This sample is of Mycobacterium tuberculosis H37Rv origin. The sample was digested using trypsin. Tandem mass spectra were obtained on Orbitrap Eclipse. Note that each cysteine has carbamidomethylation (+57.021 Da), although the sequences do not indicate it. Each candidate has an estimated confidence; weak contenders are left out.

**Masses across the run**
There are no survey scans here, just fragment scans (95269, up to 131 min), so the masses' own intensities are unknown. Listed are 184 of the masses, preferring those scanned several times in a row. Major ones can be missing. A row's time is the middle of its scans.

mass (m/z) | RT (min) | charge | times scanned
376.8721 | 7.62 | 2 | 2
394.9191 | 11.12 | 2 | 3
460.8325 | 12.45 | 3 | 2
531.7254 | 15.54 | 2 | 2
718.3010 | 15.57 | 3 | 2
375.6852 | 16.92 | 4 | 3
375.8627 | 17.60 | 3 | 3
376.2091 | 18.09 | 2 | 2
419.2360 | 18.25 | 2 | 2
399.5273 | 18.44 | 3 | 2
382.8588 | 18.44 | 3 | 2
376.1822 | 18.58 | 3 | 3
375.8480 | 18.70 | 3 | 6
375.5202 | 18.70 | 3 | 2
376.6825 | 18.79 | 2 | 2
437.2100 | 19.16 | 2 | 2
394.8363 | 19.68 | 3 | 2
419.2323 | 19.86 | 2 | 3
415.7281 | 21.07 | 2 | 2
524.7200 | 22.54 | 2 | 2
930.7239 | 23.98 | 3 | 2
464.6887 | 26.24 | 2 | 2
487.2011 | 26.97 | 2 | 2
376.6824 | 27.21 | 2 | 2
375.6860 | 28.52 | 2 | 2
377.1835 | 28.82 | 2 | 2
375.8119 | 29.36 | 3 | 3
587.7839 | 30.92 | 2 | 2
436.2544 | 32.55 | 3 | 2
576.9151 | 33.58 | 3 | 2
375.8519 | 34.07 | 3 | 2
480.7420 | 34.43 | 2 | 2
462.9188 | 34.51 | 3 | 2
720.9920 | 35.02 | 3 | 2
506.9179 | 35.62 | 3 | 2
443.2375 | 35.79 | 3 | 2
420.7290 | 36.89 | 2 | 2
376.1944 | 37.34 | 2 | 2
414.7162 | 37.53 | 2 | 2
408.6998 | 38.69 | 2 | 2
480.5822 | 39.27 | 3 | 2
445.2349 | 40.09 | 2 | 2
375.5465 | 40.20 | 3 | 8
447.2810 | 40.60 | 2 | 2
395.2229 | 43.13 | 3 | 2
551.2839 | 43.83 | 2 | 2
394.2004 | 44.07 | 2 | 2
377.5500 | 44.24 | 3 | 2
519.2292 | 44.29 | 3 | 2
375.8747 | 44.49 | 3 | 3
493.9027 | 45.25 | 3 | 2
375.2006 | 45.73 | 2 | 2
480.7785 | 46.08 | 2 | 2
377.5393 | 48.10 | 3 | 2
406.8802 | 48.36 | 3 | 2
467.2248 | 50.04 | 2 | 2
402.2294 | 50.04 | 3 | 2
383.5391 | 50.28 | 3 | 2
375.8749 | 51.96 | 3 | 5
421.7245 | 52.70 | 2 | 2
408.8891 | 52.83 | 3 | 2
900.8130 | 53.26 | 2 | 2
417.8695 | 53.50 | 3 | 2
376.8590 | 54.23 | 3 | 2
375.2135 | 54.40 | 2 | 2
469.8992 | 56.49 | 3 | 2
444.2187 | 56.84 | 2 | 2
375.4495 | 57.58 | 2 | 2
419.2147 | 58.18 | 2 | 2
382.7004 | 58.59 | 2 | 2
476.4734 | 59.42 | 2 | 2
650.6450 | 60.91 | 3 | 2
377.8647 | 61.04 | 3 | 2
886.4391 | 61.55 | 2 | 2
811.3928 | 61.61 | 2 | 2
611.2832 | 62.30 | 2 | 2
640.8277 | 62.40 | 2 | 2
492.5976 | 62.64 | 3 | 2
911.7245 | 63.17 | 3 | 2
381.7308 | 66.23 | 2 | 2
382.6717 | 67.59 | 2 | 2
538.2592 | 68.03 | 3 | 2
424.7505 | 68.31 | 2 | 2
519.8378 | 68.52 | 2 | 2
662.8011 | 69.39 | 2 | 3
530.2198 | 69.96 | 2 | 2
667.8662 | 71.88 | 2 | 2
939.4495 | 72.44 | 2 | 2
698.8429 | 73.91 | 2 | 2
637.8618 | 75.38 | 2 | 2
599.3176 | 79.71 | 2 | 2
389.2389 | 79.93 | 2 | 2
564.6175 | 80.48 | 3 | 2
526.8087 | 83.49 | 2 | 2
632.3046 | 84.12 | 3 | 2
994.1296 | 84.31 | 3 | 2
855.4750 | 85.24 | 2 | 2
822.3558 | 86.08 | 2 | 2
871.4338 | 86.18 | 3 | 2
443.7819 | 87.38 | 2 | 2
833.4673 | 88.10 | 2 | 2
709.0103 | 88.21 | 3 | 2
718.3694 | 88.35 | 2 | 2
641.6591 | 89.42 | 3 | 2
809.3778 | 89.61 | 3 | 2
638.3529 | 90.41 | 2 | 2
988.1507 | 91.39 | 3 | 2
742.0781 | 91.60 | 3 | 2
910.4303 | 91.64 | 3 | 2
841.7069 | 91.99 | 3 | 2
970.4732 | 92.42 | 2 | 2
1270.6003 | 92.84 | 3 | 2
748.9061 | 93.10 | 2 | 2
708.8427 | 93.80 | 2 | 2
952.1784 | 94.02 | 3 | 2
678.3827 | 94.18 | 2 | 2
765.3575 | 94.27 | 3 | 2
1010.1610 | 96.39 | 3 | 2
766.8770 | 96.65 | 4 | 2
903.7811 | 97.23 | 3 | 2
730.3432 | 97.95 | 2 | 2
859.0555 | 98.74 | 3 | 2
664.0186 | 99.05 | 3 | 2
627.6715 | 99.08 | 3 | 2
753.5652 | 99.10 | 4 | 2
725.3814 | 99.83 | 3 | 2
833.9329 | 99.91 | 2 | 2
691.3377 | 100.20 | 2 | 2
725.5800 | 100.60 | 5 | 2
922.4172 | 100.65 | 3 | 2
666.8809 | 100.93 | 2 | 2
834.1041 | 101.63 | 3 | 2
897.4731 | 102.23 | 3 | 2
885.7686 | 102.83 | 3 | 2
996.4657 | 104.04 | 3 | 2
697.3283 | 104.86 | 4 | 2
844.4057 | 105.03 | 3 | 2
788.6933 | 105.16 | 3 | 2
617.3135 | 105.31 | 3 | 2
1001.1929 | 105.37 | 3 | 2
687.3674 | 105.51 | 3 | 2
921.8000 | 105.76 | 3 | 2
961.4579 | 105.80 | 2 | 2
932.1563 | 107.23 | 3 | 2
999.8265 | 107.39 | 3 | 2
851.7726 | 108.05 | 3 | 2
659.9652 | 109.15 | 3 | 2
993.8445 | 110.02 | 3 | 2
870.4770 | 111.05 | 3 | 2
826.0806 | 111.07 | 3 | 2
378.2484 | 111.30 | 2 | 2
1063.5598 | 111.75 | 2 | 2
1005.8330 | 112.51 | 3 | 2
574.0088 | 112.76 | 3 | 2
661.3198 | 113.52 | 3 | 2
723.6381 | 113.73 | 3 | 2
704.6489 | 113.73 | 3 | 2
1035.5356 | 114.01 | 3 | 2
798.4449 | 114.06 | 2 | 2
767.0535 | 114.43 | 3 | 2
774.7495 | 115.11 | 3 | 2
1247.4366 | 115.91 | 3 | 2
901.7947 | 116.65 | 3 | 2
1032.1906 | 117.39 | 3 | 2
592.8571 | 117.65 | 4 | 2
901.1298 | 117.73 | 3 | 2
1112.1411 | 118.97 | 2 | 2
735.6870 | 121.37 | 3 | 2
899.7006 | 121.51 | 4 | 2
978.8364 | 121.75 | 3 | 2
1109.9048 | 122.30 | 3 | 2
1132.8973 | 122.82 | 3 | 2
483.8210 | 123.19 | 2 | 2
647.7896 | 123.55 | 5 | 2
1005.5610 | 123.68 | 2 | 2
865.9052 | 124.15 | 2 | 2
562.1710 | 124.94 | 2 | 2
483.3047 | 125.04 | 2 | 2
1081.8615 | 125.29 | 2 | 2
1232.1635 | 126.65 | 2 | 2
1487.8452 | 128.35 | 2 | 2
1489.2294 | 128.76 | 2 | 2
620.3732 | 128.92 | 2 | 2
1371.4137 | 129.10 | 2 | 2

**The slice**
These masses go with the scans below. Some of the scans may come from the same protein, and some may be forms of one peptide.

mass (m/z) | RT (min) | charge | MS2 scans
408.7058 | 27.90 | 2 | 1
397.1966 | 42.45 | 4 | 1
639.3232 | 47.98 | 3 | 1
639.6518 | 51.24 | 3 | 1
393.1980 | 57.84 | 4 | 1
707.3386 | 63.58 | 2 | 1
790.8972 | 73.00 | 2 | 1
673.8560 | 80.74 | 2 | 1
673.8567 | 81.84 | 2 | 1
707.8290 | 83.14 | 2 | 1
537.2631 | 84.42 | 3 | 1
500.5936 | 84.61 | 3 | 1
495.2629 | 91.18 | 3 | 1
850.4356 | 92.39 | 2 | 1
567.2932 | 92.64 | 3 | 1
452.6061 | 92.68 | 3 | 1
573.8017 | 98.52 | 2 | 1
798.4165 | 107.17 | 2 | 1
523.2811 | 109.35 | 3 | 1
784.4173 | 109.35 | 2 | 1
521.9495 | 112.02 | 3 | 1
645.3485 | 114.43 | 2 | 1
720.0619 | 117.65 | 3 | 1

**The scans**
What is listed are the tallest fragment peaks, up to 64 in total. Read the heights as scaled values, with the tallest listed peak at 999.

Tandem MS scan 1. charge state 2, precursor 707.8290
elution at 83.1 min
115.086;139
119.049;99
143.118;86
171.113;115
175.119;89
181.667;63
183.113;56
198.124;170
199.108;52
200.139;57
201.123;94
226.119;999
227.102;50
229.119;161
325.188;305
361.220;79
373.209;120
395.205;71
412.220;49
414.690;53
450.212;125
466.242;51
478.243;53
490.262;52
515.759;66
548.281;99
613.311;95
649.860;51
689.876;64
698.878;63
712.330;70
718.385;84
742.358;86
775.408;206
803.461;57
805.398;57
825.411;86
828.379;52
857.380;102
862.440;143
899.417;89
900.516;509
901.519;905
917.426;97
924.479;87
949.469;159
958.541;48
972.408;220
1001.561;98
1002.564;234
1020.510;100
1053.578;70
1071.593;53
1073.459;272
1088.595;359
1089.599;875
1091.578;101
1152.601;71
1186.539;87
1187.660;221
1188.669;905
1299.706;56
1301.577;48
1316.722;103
Candidate: LDLTDDEFAGYR
Confidence in the match: fairly high, 90%
Protein: Possible dioxygenase (Rv3161c, O53311)
Explained peaks: 175.119 (y1), 201.123 (a2), 229.119 (b2), 395.205 (y3), 466.242 (y4), 613.311 (y5), 742.358 (y6), 857.380 (y7), 972.408 (y8), 1073.459 (y9), 1186.539 (y10), 1301.577 (y11)

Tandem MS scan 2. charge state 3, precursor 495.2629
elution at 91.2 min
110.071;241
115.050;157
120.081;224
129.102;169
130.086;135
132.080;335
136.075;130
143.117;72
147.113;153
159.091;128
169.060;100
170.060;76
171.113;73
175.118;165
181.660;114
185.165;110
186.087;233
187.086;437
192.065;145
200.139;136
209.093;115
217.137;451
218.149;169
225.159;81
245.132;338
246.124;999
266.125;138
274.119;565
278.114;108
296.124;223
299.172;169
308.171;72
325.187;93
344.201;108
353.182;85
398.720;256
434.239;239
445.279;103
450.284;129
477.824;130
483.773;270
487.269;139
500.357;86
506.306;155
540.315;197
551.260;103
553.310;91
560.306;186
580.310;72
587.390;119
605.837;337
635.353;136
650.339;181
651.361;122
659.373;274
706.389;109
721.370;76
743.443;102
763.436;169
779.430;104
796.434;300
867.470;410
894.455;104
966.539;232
Candidate: SWMLVAHVDQVAK
Confidence in the match: high, 99%
Protein: Possible dioxygenase (Rv3161c, O53311)
Explained peaks: 110.071 (imm H), 129.102 (y1-H2O), 130.086 (y1-NH3), 143.117 (VA-CO internal), 147.113 (y1), 159.091 (imm W), 171.113 (VA internal), 200.139 (y2-H2O), 217.137 (ML-CO internal), 218.149 (y2), 245.132 (ML internal), 246.124 (a2), 274.119 (b2), 299.172 (QVA internal), 308.171 (VAH internal), 344.201 (MLV internal), 398.720 (y7 2+), 434.239 (y8 2+), 445.279 (y4), 483.773 (y9 2+), 540.315 (y10 2+), 560.306 (y5), 605.837 (y11 2+), 659.373 (y6), 796.434 (y7), 867.470 (y8), 966.539 (y9)

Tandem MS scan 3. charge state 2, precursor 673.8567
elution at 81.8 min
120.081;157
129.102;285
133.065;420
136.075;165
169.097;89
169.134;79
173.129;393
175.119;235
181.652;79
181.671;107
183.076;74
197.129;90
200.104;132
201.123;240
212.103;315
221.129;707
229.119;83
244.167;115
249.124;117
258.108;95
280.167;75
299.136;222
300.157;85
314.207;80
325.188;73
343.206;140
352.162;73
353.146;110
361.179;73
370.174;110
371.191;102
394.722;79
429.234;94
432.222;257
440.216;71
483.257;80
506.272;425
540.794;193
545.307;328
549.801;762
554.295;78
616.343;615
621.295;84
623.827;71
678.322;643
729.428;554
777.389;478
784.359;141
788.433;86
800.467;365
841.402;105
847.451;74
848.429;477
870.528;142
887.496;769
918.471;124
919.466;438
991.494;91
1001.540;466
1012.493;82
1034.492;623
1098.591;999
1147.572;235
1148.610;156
Candidate: TFPNSALAIAGER
Confidence in the match: high, 99%
Protein: Possible dioxygenase (Rv3161c, O53311)
Explained peaks: 120.081 (imm F), 175.119 (y1), 212.103 (PN internal), 221.129 (a2), 249.124 (b2), 258.108 (AGE internal), 299.136 (PNS internal), 370.174 (PNSA internal), 371.191 (IAGE internal), 432.222 (y4), 483.257 (PNSAL internal), 540.794 (y11-H2O 2+), 545.307 (y5), 549.801 (y11 2+), 554.295 (PNSALA internal), 616.343 (y6), 729.428 (y7), 800.467 (y8), 887.496 (y9), 1001.540 (y10), 1098.591 (y11)

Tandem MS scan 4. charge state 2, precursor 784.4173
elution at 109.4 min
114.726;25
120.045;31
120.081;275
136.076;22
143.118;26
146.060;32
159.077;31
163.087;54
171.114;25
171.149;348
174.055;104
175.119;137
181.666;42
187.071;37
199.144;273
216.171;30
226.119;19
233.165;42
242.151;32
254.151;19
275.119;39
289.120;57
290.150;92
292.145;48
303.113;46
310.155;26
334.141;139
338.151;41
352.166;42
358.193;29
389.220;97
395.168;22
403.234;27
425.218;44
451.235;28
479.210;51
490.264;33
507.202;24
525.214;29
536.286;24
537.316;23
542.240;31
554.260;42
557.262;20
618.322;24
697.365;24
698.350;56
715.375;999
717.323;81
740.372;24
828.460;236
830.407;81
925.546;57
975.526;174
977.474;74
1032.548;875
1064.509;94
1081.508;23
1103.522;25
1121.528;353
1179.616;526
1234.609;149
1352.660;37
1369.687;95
Candidate: VVW[+3.9949]FGFIPQSIDR
Confidence in the match: fairly high, 90%
Protein: Possible dioxygenase (Rv3161c, O53311)
Explained peaks: 120.081 (imm F), 171.149 (a2), 175.119 (y1), 199.144 (b2), 226.119 (PQ internal), 290.150 (y2), 310.155 (W[+3.9949]F-CO internal), 338.151 (W[+3.9949]F internal), 352.166 (FGF internal), 358.193 (y6 2+), 389.220 (b3), 403.234 (y3), 490.264 (y4), 536.286 (b4), 542.240 (W[+3.9949]FGF internal), 618.322 (y5), 697.365 (y6-H2O), 698.350 (y6-NH3), 715.375 (y6), 740.372 (b6), 828.460 (y7), 975.526 (y8), 1032.548 (y9), 1179.616 (y10), 1352.660 (y11-NH3), 1369.687 (y11)

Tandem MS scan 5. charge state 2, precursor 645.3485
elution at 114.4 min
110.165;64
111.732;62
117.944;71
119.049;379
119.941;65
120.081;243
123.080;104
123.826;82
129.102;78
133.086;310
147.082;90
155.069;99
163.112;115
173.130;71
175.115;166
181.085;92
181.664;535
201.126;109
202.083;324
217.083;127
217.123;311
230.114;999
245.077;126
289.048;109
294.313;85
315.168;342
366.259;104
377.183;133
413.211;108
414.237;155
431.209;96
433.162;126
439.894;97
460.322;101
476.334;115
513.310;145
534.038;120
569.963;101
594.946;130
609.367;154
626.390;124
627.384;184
Candidate: SNLVVLWTFPN
Confidence in the match: high, 99%
Protein: Possible dioxygenase (Rv3161c, O53311)
Explained peaks: 120.081 (imm F), 202.083 (b2), 230.114 (y2), 315.168 (b3), 377.183 (y3), 414.237 (b4), 513.310 (b5), 609.367 (b6-NH3), 626.390 (b6)

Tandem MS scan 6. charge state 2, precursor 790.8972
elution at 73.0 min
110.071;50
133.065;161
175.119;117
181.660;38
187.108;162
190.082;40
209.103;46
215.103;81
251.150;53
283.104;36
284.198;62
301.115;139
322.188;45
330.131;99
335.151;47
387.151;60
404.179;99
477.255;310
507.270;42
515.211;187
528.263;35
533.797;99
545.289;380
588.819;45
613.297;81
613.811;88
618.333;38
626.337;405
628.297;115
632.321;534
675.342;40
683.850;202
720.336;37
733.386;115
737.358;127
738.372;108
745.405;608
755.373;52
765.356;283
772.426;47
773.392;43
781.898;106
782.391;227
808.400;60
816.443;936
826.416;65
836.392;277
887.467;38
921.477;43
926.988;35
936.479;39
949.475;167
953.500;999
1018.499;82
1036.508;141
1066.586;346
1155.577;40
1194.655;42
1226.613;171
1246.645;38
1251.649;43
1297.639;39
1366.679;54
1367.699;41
Candidate: DVDGQLHALSPICR
Confidence in the match: high, 99%
Protein: Possible dioxygenase (Rv3161c, O53311)
Explained peaks: 110.071 (imm H), 175.119 (y1), 187.108 (a2), 209.103 (HA internal), 215.103 (b2), 251.150 (LH internal), 301.115 (DGQ internal), 322.188 (LHA internal), 330.131 (b3), 335.151 (y2), 387.151 (b4), 477.255 (y8 2+), 515.211 (b5), 528.263 (y4-NH3), 533.797 (y9 2+), 545.289 (y4), 588.819 (y10-H2O 2+), 626.337 (y11 2+), 628.297 (b6), 632.321 (y5), 675.342 (y12-NH3 2+), 683.850 (y12 2+), 733.386 (y13 2+), 737.358 (a7), 745.405 (y6), 765.356 (b7), 781.898 (p-H2O 2+), 782.391 (p-NH3 2+), 808.400 (a8), 816.443 (y7), 836.392 (b8), 921.477 (a9), 936.479 (y8-NH3), 949.475 (b9), 953.500 (y8), 1018.499 (b10-H2O), 1036.508 (b10), 1066.586 (y9), 1194.655 (y10), 1246.645 (b12)

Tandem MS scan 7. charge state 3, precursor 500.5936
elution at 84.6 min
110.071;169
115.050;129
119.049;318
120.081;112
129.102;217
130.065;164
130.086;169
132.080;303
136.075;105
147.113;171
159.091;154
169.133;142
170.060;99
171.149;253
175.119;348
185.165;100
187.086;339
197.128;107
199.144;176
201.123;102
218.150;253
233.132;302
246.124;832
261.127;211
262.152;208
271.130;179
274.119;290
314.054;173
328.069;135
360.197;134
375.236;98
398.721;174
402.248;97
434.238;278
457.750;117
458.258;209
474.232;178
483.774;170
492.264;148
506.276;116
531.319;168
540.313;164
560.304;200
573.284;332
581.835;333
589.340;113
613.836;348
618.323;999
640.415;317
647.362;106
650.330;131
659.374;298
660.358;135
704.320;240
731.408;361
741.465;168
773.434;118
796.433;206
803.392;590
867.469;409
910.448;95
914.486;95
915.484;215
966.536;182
Compared with scan 2, this peptide measures about 15.99 Da heavier. The peaks in common include that scan's y6, y7, y7 2+, y8, y8 2+, y9, y9 2+ and y10 2+. Shifted by that mass, divided by the ion's charge: that scan's y11 2+ to 613.836.
Candidate: SWM[+15.9949]LVAHVDQVAK
Confidence in the match: high, 99%
Protein: Possible dioxygenase (Rv3161c, O53311)
Explained peaks: 110.071 (imm H), 129.102 (y1-H2O), 130.086 (y1-NH3), 147.113 (y1), 159.091 (imm W), 201.123 (y2-NH3), 218.150 (y2), 246.124 (a2), 274.119 (b2), 360.197 (M[+15.9949]LV internal), 398.721 (y7 2+), 434.238 (y8 2+), 483.774 (y9 2+), 540.313 (y10 2+), 560.304 (y5), 581.835 (y11-CH4SO 2+), 613.836 (y11 2+), 659.374 (y6), 796.433 (y7), 867.469 (y8), 966.536 (y9)

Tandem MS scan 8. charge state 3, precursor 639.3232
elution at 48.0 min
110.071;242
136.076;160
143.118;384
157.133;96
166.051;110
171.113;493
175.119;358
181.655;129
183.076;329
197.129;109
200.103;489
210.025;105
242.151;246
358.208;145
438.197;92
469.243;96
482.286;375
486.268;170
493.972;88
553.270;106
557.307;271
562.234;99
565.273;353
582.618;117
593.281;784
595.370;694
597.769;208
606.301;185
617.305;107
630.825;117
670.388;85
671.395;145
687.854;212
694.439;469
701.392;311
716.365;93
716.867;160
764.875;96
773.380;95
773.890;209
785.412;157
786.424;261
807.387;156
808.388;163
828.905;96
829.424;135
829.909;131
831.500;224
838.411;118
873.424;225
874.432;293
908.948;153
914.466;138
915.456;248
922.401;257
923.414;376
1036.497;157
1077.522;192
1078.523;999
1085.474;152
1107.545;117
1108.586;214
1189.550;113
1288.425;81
Candidate: VAAENGHENYHVLGLHR
Confidence in the match: high, 99%
Protein: Possible dioxygenase (Rv3161c, O53311)
Explained peaks: 110.071 (imm H), 136.076 (imm Y), 143.118 (a2), 171.113 (b2), 175.119 (y1), 242.151 (b3), 482.286 (y4), 582.618 (y15 3+), 595.370 (y5), 606.301 (y16 3+), 687.854 (y11 2+), 694.439 (y6), 716.365 (y12 2+), 716.867 (y12 2+ isotope), 764.875 (y13-NH3 2+), 773.380 (y13 2+), 828.905 (y14-H2O 2+), 831.500 (y7), 873.424 (y15 2+), 908.948 (y16 2+), 922.401 (b9), 1085.474 (b10), 1108.586 (y9)

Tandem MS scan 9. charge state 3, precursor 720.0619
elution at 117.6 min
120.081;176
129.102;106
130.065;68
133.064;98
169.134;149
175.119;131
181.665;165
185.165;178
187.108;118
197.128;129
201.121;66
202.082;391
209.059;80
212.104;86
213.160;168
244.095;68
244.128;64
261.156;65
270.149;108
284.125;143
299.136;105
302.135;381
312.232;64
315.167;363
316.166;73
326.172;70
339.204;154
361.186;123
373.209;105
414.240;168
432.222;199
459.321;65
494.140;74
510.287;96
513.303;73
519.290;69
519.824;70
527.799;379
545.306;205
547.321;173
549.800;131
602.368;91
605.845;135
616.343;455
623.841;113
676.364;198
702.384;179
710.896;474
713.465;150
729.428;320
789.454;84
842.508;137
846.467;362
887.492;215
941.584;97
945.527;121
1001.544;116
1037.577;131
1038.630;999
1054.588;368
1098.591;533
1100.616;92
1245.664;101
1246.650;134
Against scan 3, this peptide measures about 811.47 Da heavier. Shared peaks include scan 3's y4, y5, y6, y7, y9, y10, y11 and y11 2+.
Candidate: SNLVVLWTFPNSALAIAGER
Confidence in the match: high, 99%
Protein: Possible dioxygenase (Rv3161c, O53311)
Explained peaks: 120.081 (imm F), 175.119 (y1), 202.082 (b2), 299.136 (PNS internal), 315.167 (b3), 361.186 (y3), 414.240 (b4), 432.222 (y4), 513.303 (b5), 545.306 (y5), 549.800 (y11 2+), 616.343 (y6), 729.428 (y7), 887.492 (y9), 1001.544 (y10), 1098.591 (y11), 1245.664 (y12)

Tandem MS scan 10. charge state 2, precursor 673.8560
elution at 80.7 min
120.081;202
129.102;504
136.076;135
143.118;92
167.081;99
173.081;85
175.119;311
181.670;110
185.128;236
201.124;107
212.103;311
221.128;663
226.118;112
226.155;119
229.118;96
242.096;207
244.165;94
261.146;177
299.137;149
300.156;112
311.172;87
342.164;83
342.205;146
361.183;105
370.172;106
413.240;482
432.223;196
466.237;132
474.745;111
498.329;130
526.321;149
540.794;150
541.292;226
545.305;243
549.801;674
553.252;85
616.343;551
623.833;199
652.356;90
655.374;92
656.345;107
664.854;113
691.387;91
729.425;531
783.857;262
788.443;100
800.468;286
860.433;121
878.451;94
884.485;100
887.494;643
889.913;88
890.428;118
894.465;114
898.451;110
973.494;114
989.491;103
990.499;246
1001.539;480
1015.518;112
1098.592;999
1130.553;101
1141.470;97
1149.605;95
Same precursor as scan 3. Shared peaks include scan 3's y5, y6, y7, y8, y9, y10, y11 and y11 2+.
Candidate: TFPNSALAIAGER
Confidence in the match: high, 99%
Protein: Possible dioxygenase (Rv3161c, O53311)
Explained peaks: 120.081 (imm F), 175.119 (y1), 185.128 (AL internal), 212.103 (PN internal), 221.128 (a2), 299.137 (PNS internal), 361.183 (y3), 370.172 (PNSA internal), 432.223 (y4), 540.794 (y11-H2O 2+), 541.292 (y11-NH3 2+), 545.305 (y5), 549.801 (y11 2+), 616.343 (y6), 664.854 (p-H2O 2+), 729.425 (y7), 800.468 (y8), 887.494 (y9), 1001.539 (y10), 1098.592 (y11)

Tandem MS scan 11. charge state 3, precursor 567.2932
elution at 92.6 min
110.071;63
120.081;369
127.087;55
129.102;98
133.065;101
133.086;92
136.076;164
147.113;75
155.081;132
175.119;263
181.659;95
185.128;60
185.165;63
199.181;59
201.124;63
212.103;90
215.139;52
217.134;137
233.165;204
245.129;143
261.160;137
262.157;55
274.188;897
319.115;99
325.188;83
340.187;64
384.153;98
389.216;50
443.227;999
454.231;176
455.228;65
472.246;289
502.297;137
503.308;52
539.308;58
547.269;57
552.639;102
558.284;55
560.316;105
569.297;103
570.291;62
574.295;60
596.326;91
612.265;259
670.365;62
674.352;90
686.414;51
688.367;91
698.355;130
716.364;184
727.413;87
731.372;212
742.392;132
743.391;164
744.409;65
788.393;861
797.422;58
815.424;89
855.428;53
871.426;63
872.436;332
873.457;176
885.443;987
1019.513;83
Candidate: QTLEPFVPGGGDLDVR
Confidence in the match: high, 99%
Protein: Possible dioxygenase (Rv3161c, O53311)
Explained peaks: 120.081 (imm F), 127.087 (PG-CO internal), 155.081 (PG internal), 175.119 (y1), 212.103 (b2-H2O), 215.139 (TL internal), 217.134 (PF-CO internal), 245.129 (PF internal), 274.188 (y2), 325.188 (b3-H2O), 340.187 (LEP internal), 384.153 (PGGGD internal), 389.216 (y3), 443.227 (y9 2+), 454.231 (b4-H2O), 472.246 (b4), 502.297 (y4), 569.297 (b5), 674.352 (y6), 688.367 (a6), 698.355 (b6-H2O), 716.364 (b6), 731.372 (y7), 788.393 (y8), 797.422 (b7-H2O), 815.424 (b7), 885.443 (y9)

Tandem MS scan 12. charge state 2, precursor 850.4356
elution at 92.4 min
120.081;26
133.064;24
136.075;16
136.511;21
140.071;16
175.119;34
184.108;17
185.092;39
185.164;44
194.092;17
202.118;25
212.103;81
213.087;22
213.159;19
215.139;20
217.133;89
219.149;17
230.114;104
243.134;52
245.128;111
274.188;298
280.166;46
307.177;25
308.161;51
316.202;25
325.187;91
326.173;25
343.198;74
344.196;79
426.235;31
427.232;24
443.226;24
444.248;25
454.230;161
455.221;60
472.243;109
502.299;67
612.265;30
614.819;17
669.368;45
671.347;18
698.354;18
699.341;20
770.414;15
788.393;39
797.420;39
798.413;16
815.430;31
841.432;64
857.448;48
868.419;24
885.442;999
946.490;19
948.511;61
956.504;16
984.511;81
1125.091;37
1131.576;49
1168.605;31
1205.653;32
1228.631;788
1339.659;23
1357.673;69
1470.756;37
Same neutral mass as scan 11, at another charge and at about the same time. Recurring here: that scan's b4, b7, y1, y2, y4, y8, y9 and y9 2+.
Candidate: QTLEPFVPGGGDLDVR
Confidence in the match: high, 99%
Protein: Possible dioxygenase (Rv3161c, O53311)
Explained peaks: 120.081 (imm F), 175.119 (y1), 202.118 (a2), 212.103 (b2-H2O), 213.087 (b2-NH3), 215.139 (TL internal), 217.133 (PF-CO internal), 230.114 (b2), 243.134 (LE internal), 245.128 (PF internal), 274.188 (y2), 325.187 (b3-H2O), 326.173 (b3-NH3), 343.198 (b3), 344.196 (PFV internal), 443.226 (y9 2+), 444.248 (a4), 454.230 (b4-H2O), 472.243 (b4), 502.299 (y4), 614.819 (y12 2+), 698.354 (b6-H2O), 699.341 (b6-NH3), 788.393 (y8), 797.420 (b7-H2O), 815.430 (b7), 841.432 (p-H2O 2+), 868.419 (y9-NH3), 885.442 (y9), 984.511 (y10), 1131.576 (y11), 1228.631 (y12), 1339.659 (y13-H2O), 1357.673 (y13), 1470.756 (y14)

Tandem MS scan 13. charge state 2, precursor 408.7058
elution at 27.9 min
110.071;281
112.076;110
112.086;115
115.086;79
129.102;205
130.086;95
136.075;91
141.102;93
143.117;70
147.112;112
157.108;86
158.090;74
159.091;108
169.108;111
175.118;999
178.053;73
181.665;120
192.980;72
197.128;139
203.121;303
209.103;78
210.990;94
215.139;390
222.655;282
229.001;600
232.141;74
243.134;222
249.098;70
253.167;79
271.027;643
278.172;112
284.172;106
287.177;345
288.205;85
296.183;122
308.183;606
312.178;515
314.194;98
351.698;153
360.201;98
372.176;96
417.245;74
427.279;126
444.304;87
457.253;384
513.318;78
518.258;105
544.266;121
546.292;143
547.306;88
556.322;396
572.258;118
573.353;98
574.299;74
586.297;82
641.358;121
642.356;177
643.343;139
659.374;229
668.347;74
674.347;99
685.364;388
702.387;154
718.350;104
Candidate: MVEPGAGR
Confidence in the match: high, 99%
Protein: Possible dioxygenase (Rv3161c, O53311)
Explained peaks: 112.086 (imm R-NH3), 157.108 (y1-H2O), 158.090 (y1-NH3), 175.118 (y1), 203.121 (a2), 232.141 (y2), 360.201 (y4), 457.253 (y5), 586.297 (y6), 668.347 (y7-NH3), 685.364 (y7)

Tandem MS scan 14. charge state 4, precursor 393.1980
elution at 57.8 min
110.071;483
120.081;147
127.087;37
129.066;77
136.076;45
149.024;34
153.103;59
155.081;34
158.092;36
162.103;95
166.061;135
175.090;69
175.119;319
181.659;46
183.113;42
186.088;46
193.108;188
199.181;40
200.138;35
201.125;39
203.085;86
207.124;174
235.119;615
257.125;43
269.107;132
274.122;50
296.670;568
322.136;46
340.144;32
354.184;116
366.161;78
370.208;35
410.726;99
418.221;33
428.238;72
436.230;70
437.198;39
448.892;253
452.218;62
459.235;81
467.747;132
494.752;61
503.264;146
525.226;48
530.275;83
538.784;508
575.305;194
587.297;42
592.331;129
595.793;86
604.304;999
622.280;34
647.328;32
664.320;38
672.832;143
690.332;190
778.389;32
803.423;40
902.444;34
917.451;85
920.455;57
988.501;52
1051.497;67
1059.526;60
Candidate: GAPHMAANLDFNRR
Confidence in the match: high, 99%
Protein: Possible dioxygenase (Rv3161c, O53311)
Explained peaks: 110.071 (imm H), 120.081 (imm F), 129.066 (b2), 158.092 (y1-NH3), 175.090 (MA-CO internal), 175.119 (y1), 186.088 (AN internal), 203.085 (MA internal), 207.124 (PH-CO internal), 235.119 (PH internal), 257.125 (AAN internal), 269.107 (HM internal), 274.122 (MAA internal), 296.670 (y4 2+), 340.144 (HMA internal), 354.184 (y5 2+), 366.161 (PHM internal), 370.208 (AANL internal), 410.726 (y6 2+), 418.221 (FNR internal), 428.238 (y3-NH3), 437.198 (APHM internal), 448.892 (y11 3+), 459.235 (y7-NH3 2+), 467.747 (y7 2+), 494.752 (y8-NH3 2+), 503.264 (y8 2+), 530.275 (y9-NH3 2+), 538.784 (y9 2+), 575.305 (y4-NH3), 592.331 (y4), 595.793 (y10-NH3 2+), 604.304 (y10 2+), 622.280 (PHMAAN internal), 664.320 (y11-NH3 2+), 672.832 (y11 2+), 690.332 (y5-NH3), 803.423 (y6-NH3), 988.501 (y8-NH3), 1059.526 (y9-NH3)

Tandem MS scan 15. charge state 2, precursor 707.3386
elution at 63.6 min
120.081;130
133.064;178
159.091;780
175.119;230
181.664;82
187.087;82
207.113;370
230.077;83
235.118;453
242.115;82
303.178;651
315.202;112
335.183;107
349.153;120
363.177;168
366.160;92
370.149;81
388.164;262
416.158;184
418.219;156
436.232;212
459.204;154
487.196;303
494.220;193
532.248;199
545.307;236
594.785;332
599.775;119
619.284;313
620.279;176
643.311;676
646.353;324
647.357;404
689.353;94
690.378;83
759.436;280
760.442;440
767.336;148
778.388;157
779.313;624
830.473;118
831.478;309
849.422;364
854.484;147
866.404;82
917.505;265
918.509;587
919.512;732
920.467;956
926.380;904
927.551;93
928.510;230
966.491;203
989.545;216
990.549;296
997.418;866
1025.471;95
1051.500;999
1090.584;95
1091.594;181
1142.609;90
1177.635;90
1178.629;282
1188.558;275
Relative to scan 14, the neutral mass is about 156.10 Da lighter. Shared peaks include that scan's y1. Shifted by that mass, divided by the ion's charge: scan 14's y4 to 436.232 (y3 here), y11 2+ to 594.785 (y10 2+ here).
Candidate: GAPHMAANLDFNR
Confidence in the match: high, 99%
Protein: Possible dioxygenase (Rv3161c, O53311)
Explained peaks: 120.081 (imm F), 175.119 (y1), 335.183 (a4), 363.177 (b4), 366.160 (PHM internal), 388.164 (MAAN internal), 418.219 (y3-H2O), 436.232 (y3), 494.220 (b5), 594.785 (y10 2+), 620.279 (b12 2+), 643.311 (y11 2+), 778.388 (y6), 849.422 (y7), 920.467 (y8), 1051.500 (y9), 1188.558 (y10)
Probable co-eluting peptide: DGGWAFCSGGDQR (2+, m/z 706.79): 230.077 (b3), 303.178 (y2), 416.158 (b4), 487.196 (b5), 532.248 (y5), 619.284 (y6), 779.313 (y7), 926.380 (y8), 997.418 (y9)

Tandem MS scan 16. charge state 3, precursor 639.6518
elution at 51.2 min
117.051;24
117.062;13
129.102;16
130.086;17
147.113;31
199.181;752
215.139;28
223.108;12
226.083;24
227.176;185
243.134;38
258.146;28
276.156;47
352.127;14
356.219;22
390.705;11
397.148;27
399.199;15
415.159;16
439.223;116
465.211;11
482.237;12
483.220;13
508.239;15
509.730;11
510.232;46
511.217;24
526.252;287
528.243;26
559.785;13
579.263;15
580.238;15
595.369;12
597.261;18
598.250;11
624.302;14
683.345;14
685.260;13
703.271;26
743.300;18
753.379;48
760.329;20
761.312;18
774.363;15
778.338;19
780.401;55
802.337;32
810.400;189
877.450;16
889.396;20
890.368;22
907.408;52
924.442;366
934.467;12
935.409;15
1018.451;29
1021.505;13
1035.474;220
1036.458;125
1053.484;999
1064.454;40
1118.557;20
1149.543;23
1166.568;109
Candidate: VAAEN[+0.9840]GHENYHVLGLHR
Confidence in the match: low, 45%
Close rivals: VAAENGHEN[+0.9840]YHVLGLHR - very low, 5%
Too few site-determining ions to place the modification firmly.
Protein: Possible dioxygenase (Rv3161c, O53311), if the peptide is right
Explained peaks, assuming the first: 595.369 (y5)

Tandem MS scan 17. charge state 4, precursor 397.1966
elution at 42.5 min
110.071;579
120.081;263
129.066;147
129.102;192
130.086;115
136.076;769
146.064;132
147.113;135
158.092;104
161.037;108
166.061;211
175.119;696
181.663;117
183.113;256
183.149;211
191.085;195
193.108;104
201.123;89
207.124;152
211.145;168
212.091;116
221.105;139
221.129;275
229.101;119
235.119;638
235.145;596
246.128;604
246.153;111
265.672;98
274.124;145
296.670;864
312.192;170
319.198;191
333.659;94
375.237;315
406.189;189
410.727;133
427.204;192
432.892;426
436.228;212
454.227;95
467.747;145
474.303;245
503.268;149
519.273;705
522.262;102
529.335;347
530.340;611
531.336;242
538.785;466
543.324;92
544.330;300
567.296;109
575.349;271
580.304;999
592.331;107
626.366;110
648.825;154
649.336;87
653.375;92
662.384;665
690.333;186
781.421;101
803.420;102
Relative to scan 14, the neutral mass is about 15.99 Da heavier. The peaks in common include that scan's b2, y1, y4, y4 2+, y6 2+, y7 2+, y8 2+ and y9 2+. Moved by the same mass, divided by the ion's charge: scan 14's y11 3+ to 454.227.
Candidate: GAPHM[+15.9949]AANLDFNRR
Confidence in the match: high, 99%
Protein: Possible dioxygenase (Rv3161c, O53311)
Explained peaks: 110.071 (imm H), 120.081 (imm F), 129.066 (b2), 158.092 (y1-NH3), 175.119 (y1), 296.670 (y4 2+), 410.727 (y6 2+), 454.227 (y11 3+), 467.747 (y7 2+), 503.268 (y8 2+), 538.785 (y9 2+), 592.331 (y4), 690.333 (y5-NH3), 803.420 (y6-NH3)

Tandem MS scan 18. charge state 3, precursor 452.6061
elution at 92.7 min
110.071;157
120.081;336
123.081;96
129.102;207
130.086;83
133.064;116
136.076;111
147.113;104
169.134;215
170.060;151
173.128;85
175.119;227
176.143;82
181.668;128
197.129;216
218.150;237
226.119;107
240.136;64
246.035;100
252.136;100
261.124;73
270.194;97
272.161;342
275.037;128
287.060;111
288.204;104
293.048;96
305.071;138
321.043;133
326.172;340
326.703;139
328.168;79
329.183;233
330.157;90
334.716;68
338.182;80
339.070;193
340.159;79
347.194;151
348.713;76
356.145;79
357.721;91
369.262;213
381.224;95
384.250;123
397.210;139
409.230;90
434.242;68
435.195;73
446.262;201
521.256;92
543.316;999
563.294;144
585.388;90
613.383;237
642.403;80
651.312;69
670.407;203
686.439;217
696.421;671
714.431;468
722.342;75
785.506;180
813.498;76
Candidate: LRVPFTVPVEAK
Confidence in the match: high, 99%
Protein: Possible dioxygenase (Rv3161c, O53311)
Explained peaks: 120.081 (imm F), 129.102 (y1-H2O), 130.086 (y1-NH3), 147.113 (y1), 169.134 (VP-CO internal), 197.129 (VP internal), 218.150 (y2), 270.194 (b2), 272.161 (y5 2+), 326.172 (PVE internal), 329.183 (y3-H2O), 347.194 (y3), 348.713 (b6-H2O 2+), 357.721 (b6 2+), 369.262 (b3), 397.210 (PVEA internal), 446.262 (y4), 543.316 (y5), 585.388 (a5), 613.383 (b5), 686.439 (a6), 696.421 (b6-H2O), 714.431 (b6), 785.506 (a7), 813.498 (b7)

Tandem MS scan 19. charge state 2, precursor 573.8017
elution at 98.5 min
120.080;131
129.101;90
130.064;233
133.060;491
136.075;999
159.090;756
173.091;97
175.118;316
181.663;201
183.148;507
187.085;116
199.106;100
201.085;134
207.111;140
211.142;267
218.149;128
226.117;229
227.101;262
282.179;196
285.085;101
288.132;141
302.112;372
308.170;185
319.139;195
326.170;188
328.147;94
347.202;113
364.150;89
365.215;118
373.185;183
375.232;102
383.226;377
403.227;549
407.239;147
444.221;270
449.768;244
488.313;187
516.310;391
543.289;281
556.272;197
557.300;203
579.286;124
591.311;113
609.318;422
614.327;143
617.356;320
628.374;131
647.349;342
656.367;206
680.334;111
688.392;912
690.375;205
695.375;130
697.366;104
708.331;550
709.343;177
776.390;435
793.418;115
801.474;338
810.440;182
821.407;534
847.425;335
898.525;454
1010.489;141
Candidate: LPQFAVATWN
Confidence in the match: medium, 80%
Protein: Possible dioxygenase (Rv3161c, O53311), if the peptide is right
Explained peaks: 120.080 (imm F), 133.060 (y1), 159.090 (imm W), 183.148 (a2), 211.142 (b2), 302.112 (y2-NH3), 319.139 (y2), 557.300 (b5), 628.374 (a6), 656.367 (b6), 810.440 (b8-H2O)

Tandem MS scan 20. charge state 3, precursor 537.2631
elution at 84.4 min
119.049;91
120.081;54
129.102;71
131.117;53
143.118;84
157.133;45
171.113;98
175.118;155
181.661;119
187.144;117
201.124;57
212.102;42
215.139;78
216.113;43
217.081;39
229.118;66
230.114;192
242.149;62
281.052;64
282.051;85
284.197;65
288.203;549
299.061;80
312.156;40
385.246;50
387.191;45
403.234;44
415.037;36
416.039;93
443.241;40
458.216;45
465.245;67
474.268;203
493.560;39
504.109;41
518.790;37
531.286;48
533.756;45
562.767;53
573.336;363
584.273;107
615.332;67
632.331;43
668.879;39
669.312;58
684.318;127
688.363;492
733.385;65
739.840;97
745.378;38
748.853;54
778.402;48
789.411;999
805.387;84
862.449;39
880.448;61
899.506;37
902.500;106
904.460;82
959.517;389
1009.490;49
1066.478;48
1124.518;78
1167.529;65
Candidate: LQGWDEFTDKVDR via the M+1 peak
Confidence in the match: fairly high, 85%
Protein: S-adenosylmethionine-dependent methyltransferase UmaA (umaA, Q6MX39)
Explained peaks: 120.081 (imm F), 175.118 (y1), 242.149 (b2), 562.767 (y9 2+), 632.331 (y5), 684.318 (y11 2+), 733.385 (y6), 862.449 (y7-H2O), 880.448 (y7), 1009.490 (y8), 1124.518 (y9)

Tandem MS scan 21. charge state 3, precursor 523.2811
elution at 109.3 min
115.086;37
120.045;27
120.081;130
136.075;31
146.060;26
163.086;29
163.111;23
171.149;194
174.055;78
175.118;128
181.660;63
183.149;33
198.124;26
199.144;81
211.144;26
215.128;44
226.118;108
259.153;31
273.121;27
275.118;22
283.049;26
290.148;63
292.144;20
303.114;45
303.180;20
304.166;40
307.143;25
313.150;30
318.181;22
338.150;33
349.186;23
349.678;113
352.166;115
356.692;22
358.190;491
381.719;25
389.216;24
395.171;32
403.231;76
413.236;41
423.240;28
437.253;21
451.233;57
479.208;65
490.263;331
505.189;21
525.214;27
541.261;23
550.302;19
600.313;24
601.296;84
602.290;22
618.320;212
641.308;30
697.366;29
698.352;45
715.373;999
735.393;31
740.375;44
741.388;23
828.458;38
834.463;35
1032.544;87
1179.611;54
Same neutral mass as scan 4, at another charge and at about the same time. Shared peaks include scan 4's y3, y4, y5, y6, y6 2+, y7, y9 and y10.
Candidate: VVW[+3.9949]FGFIPQSIDR
Confidence in the match: fairly high, 90%
Protein: Possible dioxygenase (Rv3161c, O53311)
Explained peaks: 120.081 (imm F), 171.149 (a2), 175.118 (y1), 183.149 (IP-CO internal), 198.124 (PQ-CO internal), 199.144 (b2), 211.144 (IP internal), 226.118 (PQ internal), 273.121 (y2-NH3), 290.148 (y2), 313.150 (PQS internal), 318.181 (GFI internal), 338.150 (W[+3.9949]F internal), 349.186 (y6-H2O 2+), 349.678 (y6-NH3 2+), 352.166 (FGF internal), 358.190 (y6 2+), 389.216 (b3), 395.171 (W[+3.9949]FG internal), 403.231 (y3), 490.263 (y4), 541.261 (PQSID internal), 600.313 (y5-H2O), 601.296 (y5-NH3), 618.320 (y5), 697.366 (y6-H2O), 698.352 (y6-NH3), 715.373 (y6), 740.375 (b6), 828.458 (y7), 1032.544 (y9), 1179.611 (y10)

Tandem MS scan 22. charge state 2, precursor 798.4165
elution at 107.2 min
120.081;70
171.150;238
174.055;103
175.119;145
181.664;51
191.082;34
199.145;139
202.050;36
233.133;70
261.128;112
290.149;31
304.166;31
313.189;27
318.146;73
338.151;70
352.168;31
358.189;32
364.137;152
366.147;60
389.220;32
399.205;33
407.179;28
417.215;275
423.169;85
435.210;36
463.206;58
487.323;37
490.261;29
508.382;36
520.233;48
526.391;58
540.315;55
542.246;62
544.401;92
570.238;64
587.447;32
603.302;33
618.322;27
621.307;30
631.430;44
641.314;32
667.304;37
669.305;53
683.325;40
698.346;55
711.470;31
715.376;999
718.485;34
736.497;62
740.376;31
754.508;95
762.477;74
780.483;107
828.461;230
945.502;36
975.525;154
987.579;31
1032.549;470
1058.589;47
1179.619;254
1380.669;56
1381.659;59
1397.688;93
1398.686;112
Compared with scan 21, this peptide measures about 28.00 Da heavier. Shared peaks include that scan's y2, y4, y5, y6, y6 2+, y7, y9 and y10. Shifted by that mass: that scan's b3 to 417.215.
Candidate: VVW[+31.9898]FGFIPQSIDR
Confidence in the match: fairly high, 90%
Protein: Possible dioxygenase (Rv3161c, O53311)
Explained peaks: 120.081 (imm F), 171.150 (a2), 175.119 (y1), 199.145 (b2), 290.149 (y2), 318.146 (VW[+31.9898] internal), 338.151 (W[+31.9898]F-CO internal), 352.168 (FGF internal), 358.189 (y6 2+), 366.147 (W[+31.9898]F internal), 389.220 (a3), 399.205 (b3-H2O), 417.215 (b3), 423.169 (W[+31.9898]FG internal), 490.261 (y4), 570.238 (W[+31.9898]FGF internal), 618.322 (y5), 621.307 (b5), 698.346 (y6-NH3), 715.376 (y6), 740.376 (y12-NH3 2+), 828.461 (y7), 975.525 (y8), 1032.549 (y9), 1179.619 (y10), 1380.669 (y11-NH3), 1397.688 (y11), 1398.686 (y11 isotope)

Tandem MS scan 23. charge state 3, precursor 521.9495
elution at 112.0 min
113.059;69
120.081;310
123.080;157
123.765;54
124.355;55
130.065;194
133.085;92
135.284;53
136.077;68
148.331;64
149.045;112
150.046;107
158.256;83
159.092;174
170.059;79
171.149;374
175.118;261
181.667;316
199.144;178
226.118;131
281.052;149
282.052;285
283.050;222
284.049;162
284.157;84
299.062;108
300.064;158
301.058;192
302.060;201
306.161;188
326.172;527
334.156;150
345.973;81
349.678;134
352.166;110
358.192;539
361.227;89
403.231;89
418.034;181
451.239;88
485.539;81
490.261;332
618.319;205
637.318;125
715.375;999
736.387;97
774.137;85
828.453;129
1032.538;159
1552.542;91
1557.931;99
Against scan 4, the neutral mass is about 3.99 Da lighter. Shared peaks include that scan's y1, y3, y4, y5, y6, y6 2+, y7 and y9. Moved by the same mass: scan 4's b6 to 736.387.
Candidate: VVWFGFIPQSIDR
Confidence in the match: high, 99%
Protein: Possible dioxygenase (Rv3161c, O53311)
Explained peaks: 120.081 (imm F), 159.092 (imm W), 171.149 (a2), 175.118 (y1), 199.144 (b2), 226.118 (PQ internal), 306.161 (WF-CO internal), 334.156 (WF internal), 349.678 (y6-NH3 2+), 352.166 (FGF internal), 358.192 (y6 2+), 403.231 (y3), 490.261 (y4), 618.319 (y5), 715.375 (y6), 736.387 (b6), 828.453 (y7), 1032.538 (y9)

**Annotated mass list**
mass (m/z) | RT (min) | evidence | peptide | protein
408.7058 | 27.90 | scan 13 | MVEPGAGR | Possible dioxygenase (O53311)
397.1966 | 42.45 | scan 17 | GAPHM[+15.9949]AANLDFNRR | Possible dioxygenase (O53311)
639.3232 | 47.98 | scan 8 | VAAENGHENYHVLGLHR | Possible dioxygenase (O53311)
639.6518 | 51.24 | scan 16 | VAAEN[+0.9840]GHENYHVLGLHR (only a guess) | Possible dioxygenase (O53311), if the peptide is right
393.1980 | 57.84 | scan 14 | GAPHMAANLDFNRR | Possible dioxygenase (O53311)
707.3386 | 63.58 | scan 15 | GAPHMAANLDFNR | Possible dioxygenase (O53311)
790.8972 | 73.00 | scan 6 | DVDGQLHALSPICR | Possible dioxygenase (O53311)
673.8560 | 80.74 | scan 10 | TFPNSALAIAGER | Possible dioxygenase (O53311)
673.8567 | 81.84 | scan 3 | TFPNSALAIAGER | Possible dioxygenase (O53311)
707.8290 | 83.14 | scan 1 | LDLTDDEFAGYR | Possible dioxygenase (O53311)
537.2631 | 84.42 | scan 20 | LQGWDEFTDKVDR via the M+1 peak | umaA
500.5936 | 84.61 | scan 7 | SWM[+15.9949]LVAHVDQVAK | Possible dioxygenase (O53311)
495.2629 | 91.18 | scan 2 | SWMLVAHVDQVAK | Possible dioxygenase (O53311)
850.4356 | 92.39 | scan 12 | QTLEPFVPGGGDLDVR | Possible dioxygenase (O53311)
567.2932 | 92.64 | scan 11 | QTLEPFVPGGGDLDVR | Possible dioxygenase (O53311)
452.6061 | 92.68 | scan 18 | LRVPFTVPVEAK | Possible dioxygenase (O53311)
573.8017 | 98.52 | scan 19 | LPQFAVATWN (uncertain) | Possible dioxygenase (O53311), if the peptide is right
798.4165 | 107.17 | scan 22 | VVW[+31.9898]FGFIPQSIDR | Possible dioxygenase (O53311)
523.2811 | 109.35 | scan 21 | VVW[+3.9949]FGFIPQSIDR | Possible dioxygenase (O53311)
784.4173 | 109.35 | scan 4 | VVW[+3.9949]FGFIPQSIDR | Possible dioxygenase (O53311)
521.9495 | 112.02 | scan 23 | VVWFGFIPQSIDR | Possible dioxygenase (O53311)
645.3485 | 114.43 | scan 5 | SNLVVLWTFPN | Possible dioxygenase (O53311)
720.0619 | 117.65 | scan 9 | SNLVVLWTFPNSALAIAGER | Possible dioxygenase (O53311)

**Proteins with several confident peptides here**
- Scans 1, 2, 3, 4, 5, 6, 7, 8, 9, 10, 11, 12, 13, 14, 15, 17, 18, 21, 22 and 23: 13 peptides of Possible dioxygenase (Rv3161c, O53311). These scans cover residues 52-64, 83-96, 102-109, 130-143, 174-185, 205-237, 246-257 and 267-299 of its 382 residues. Scans 16 and 19 may belong here too.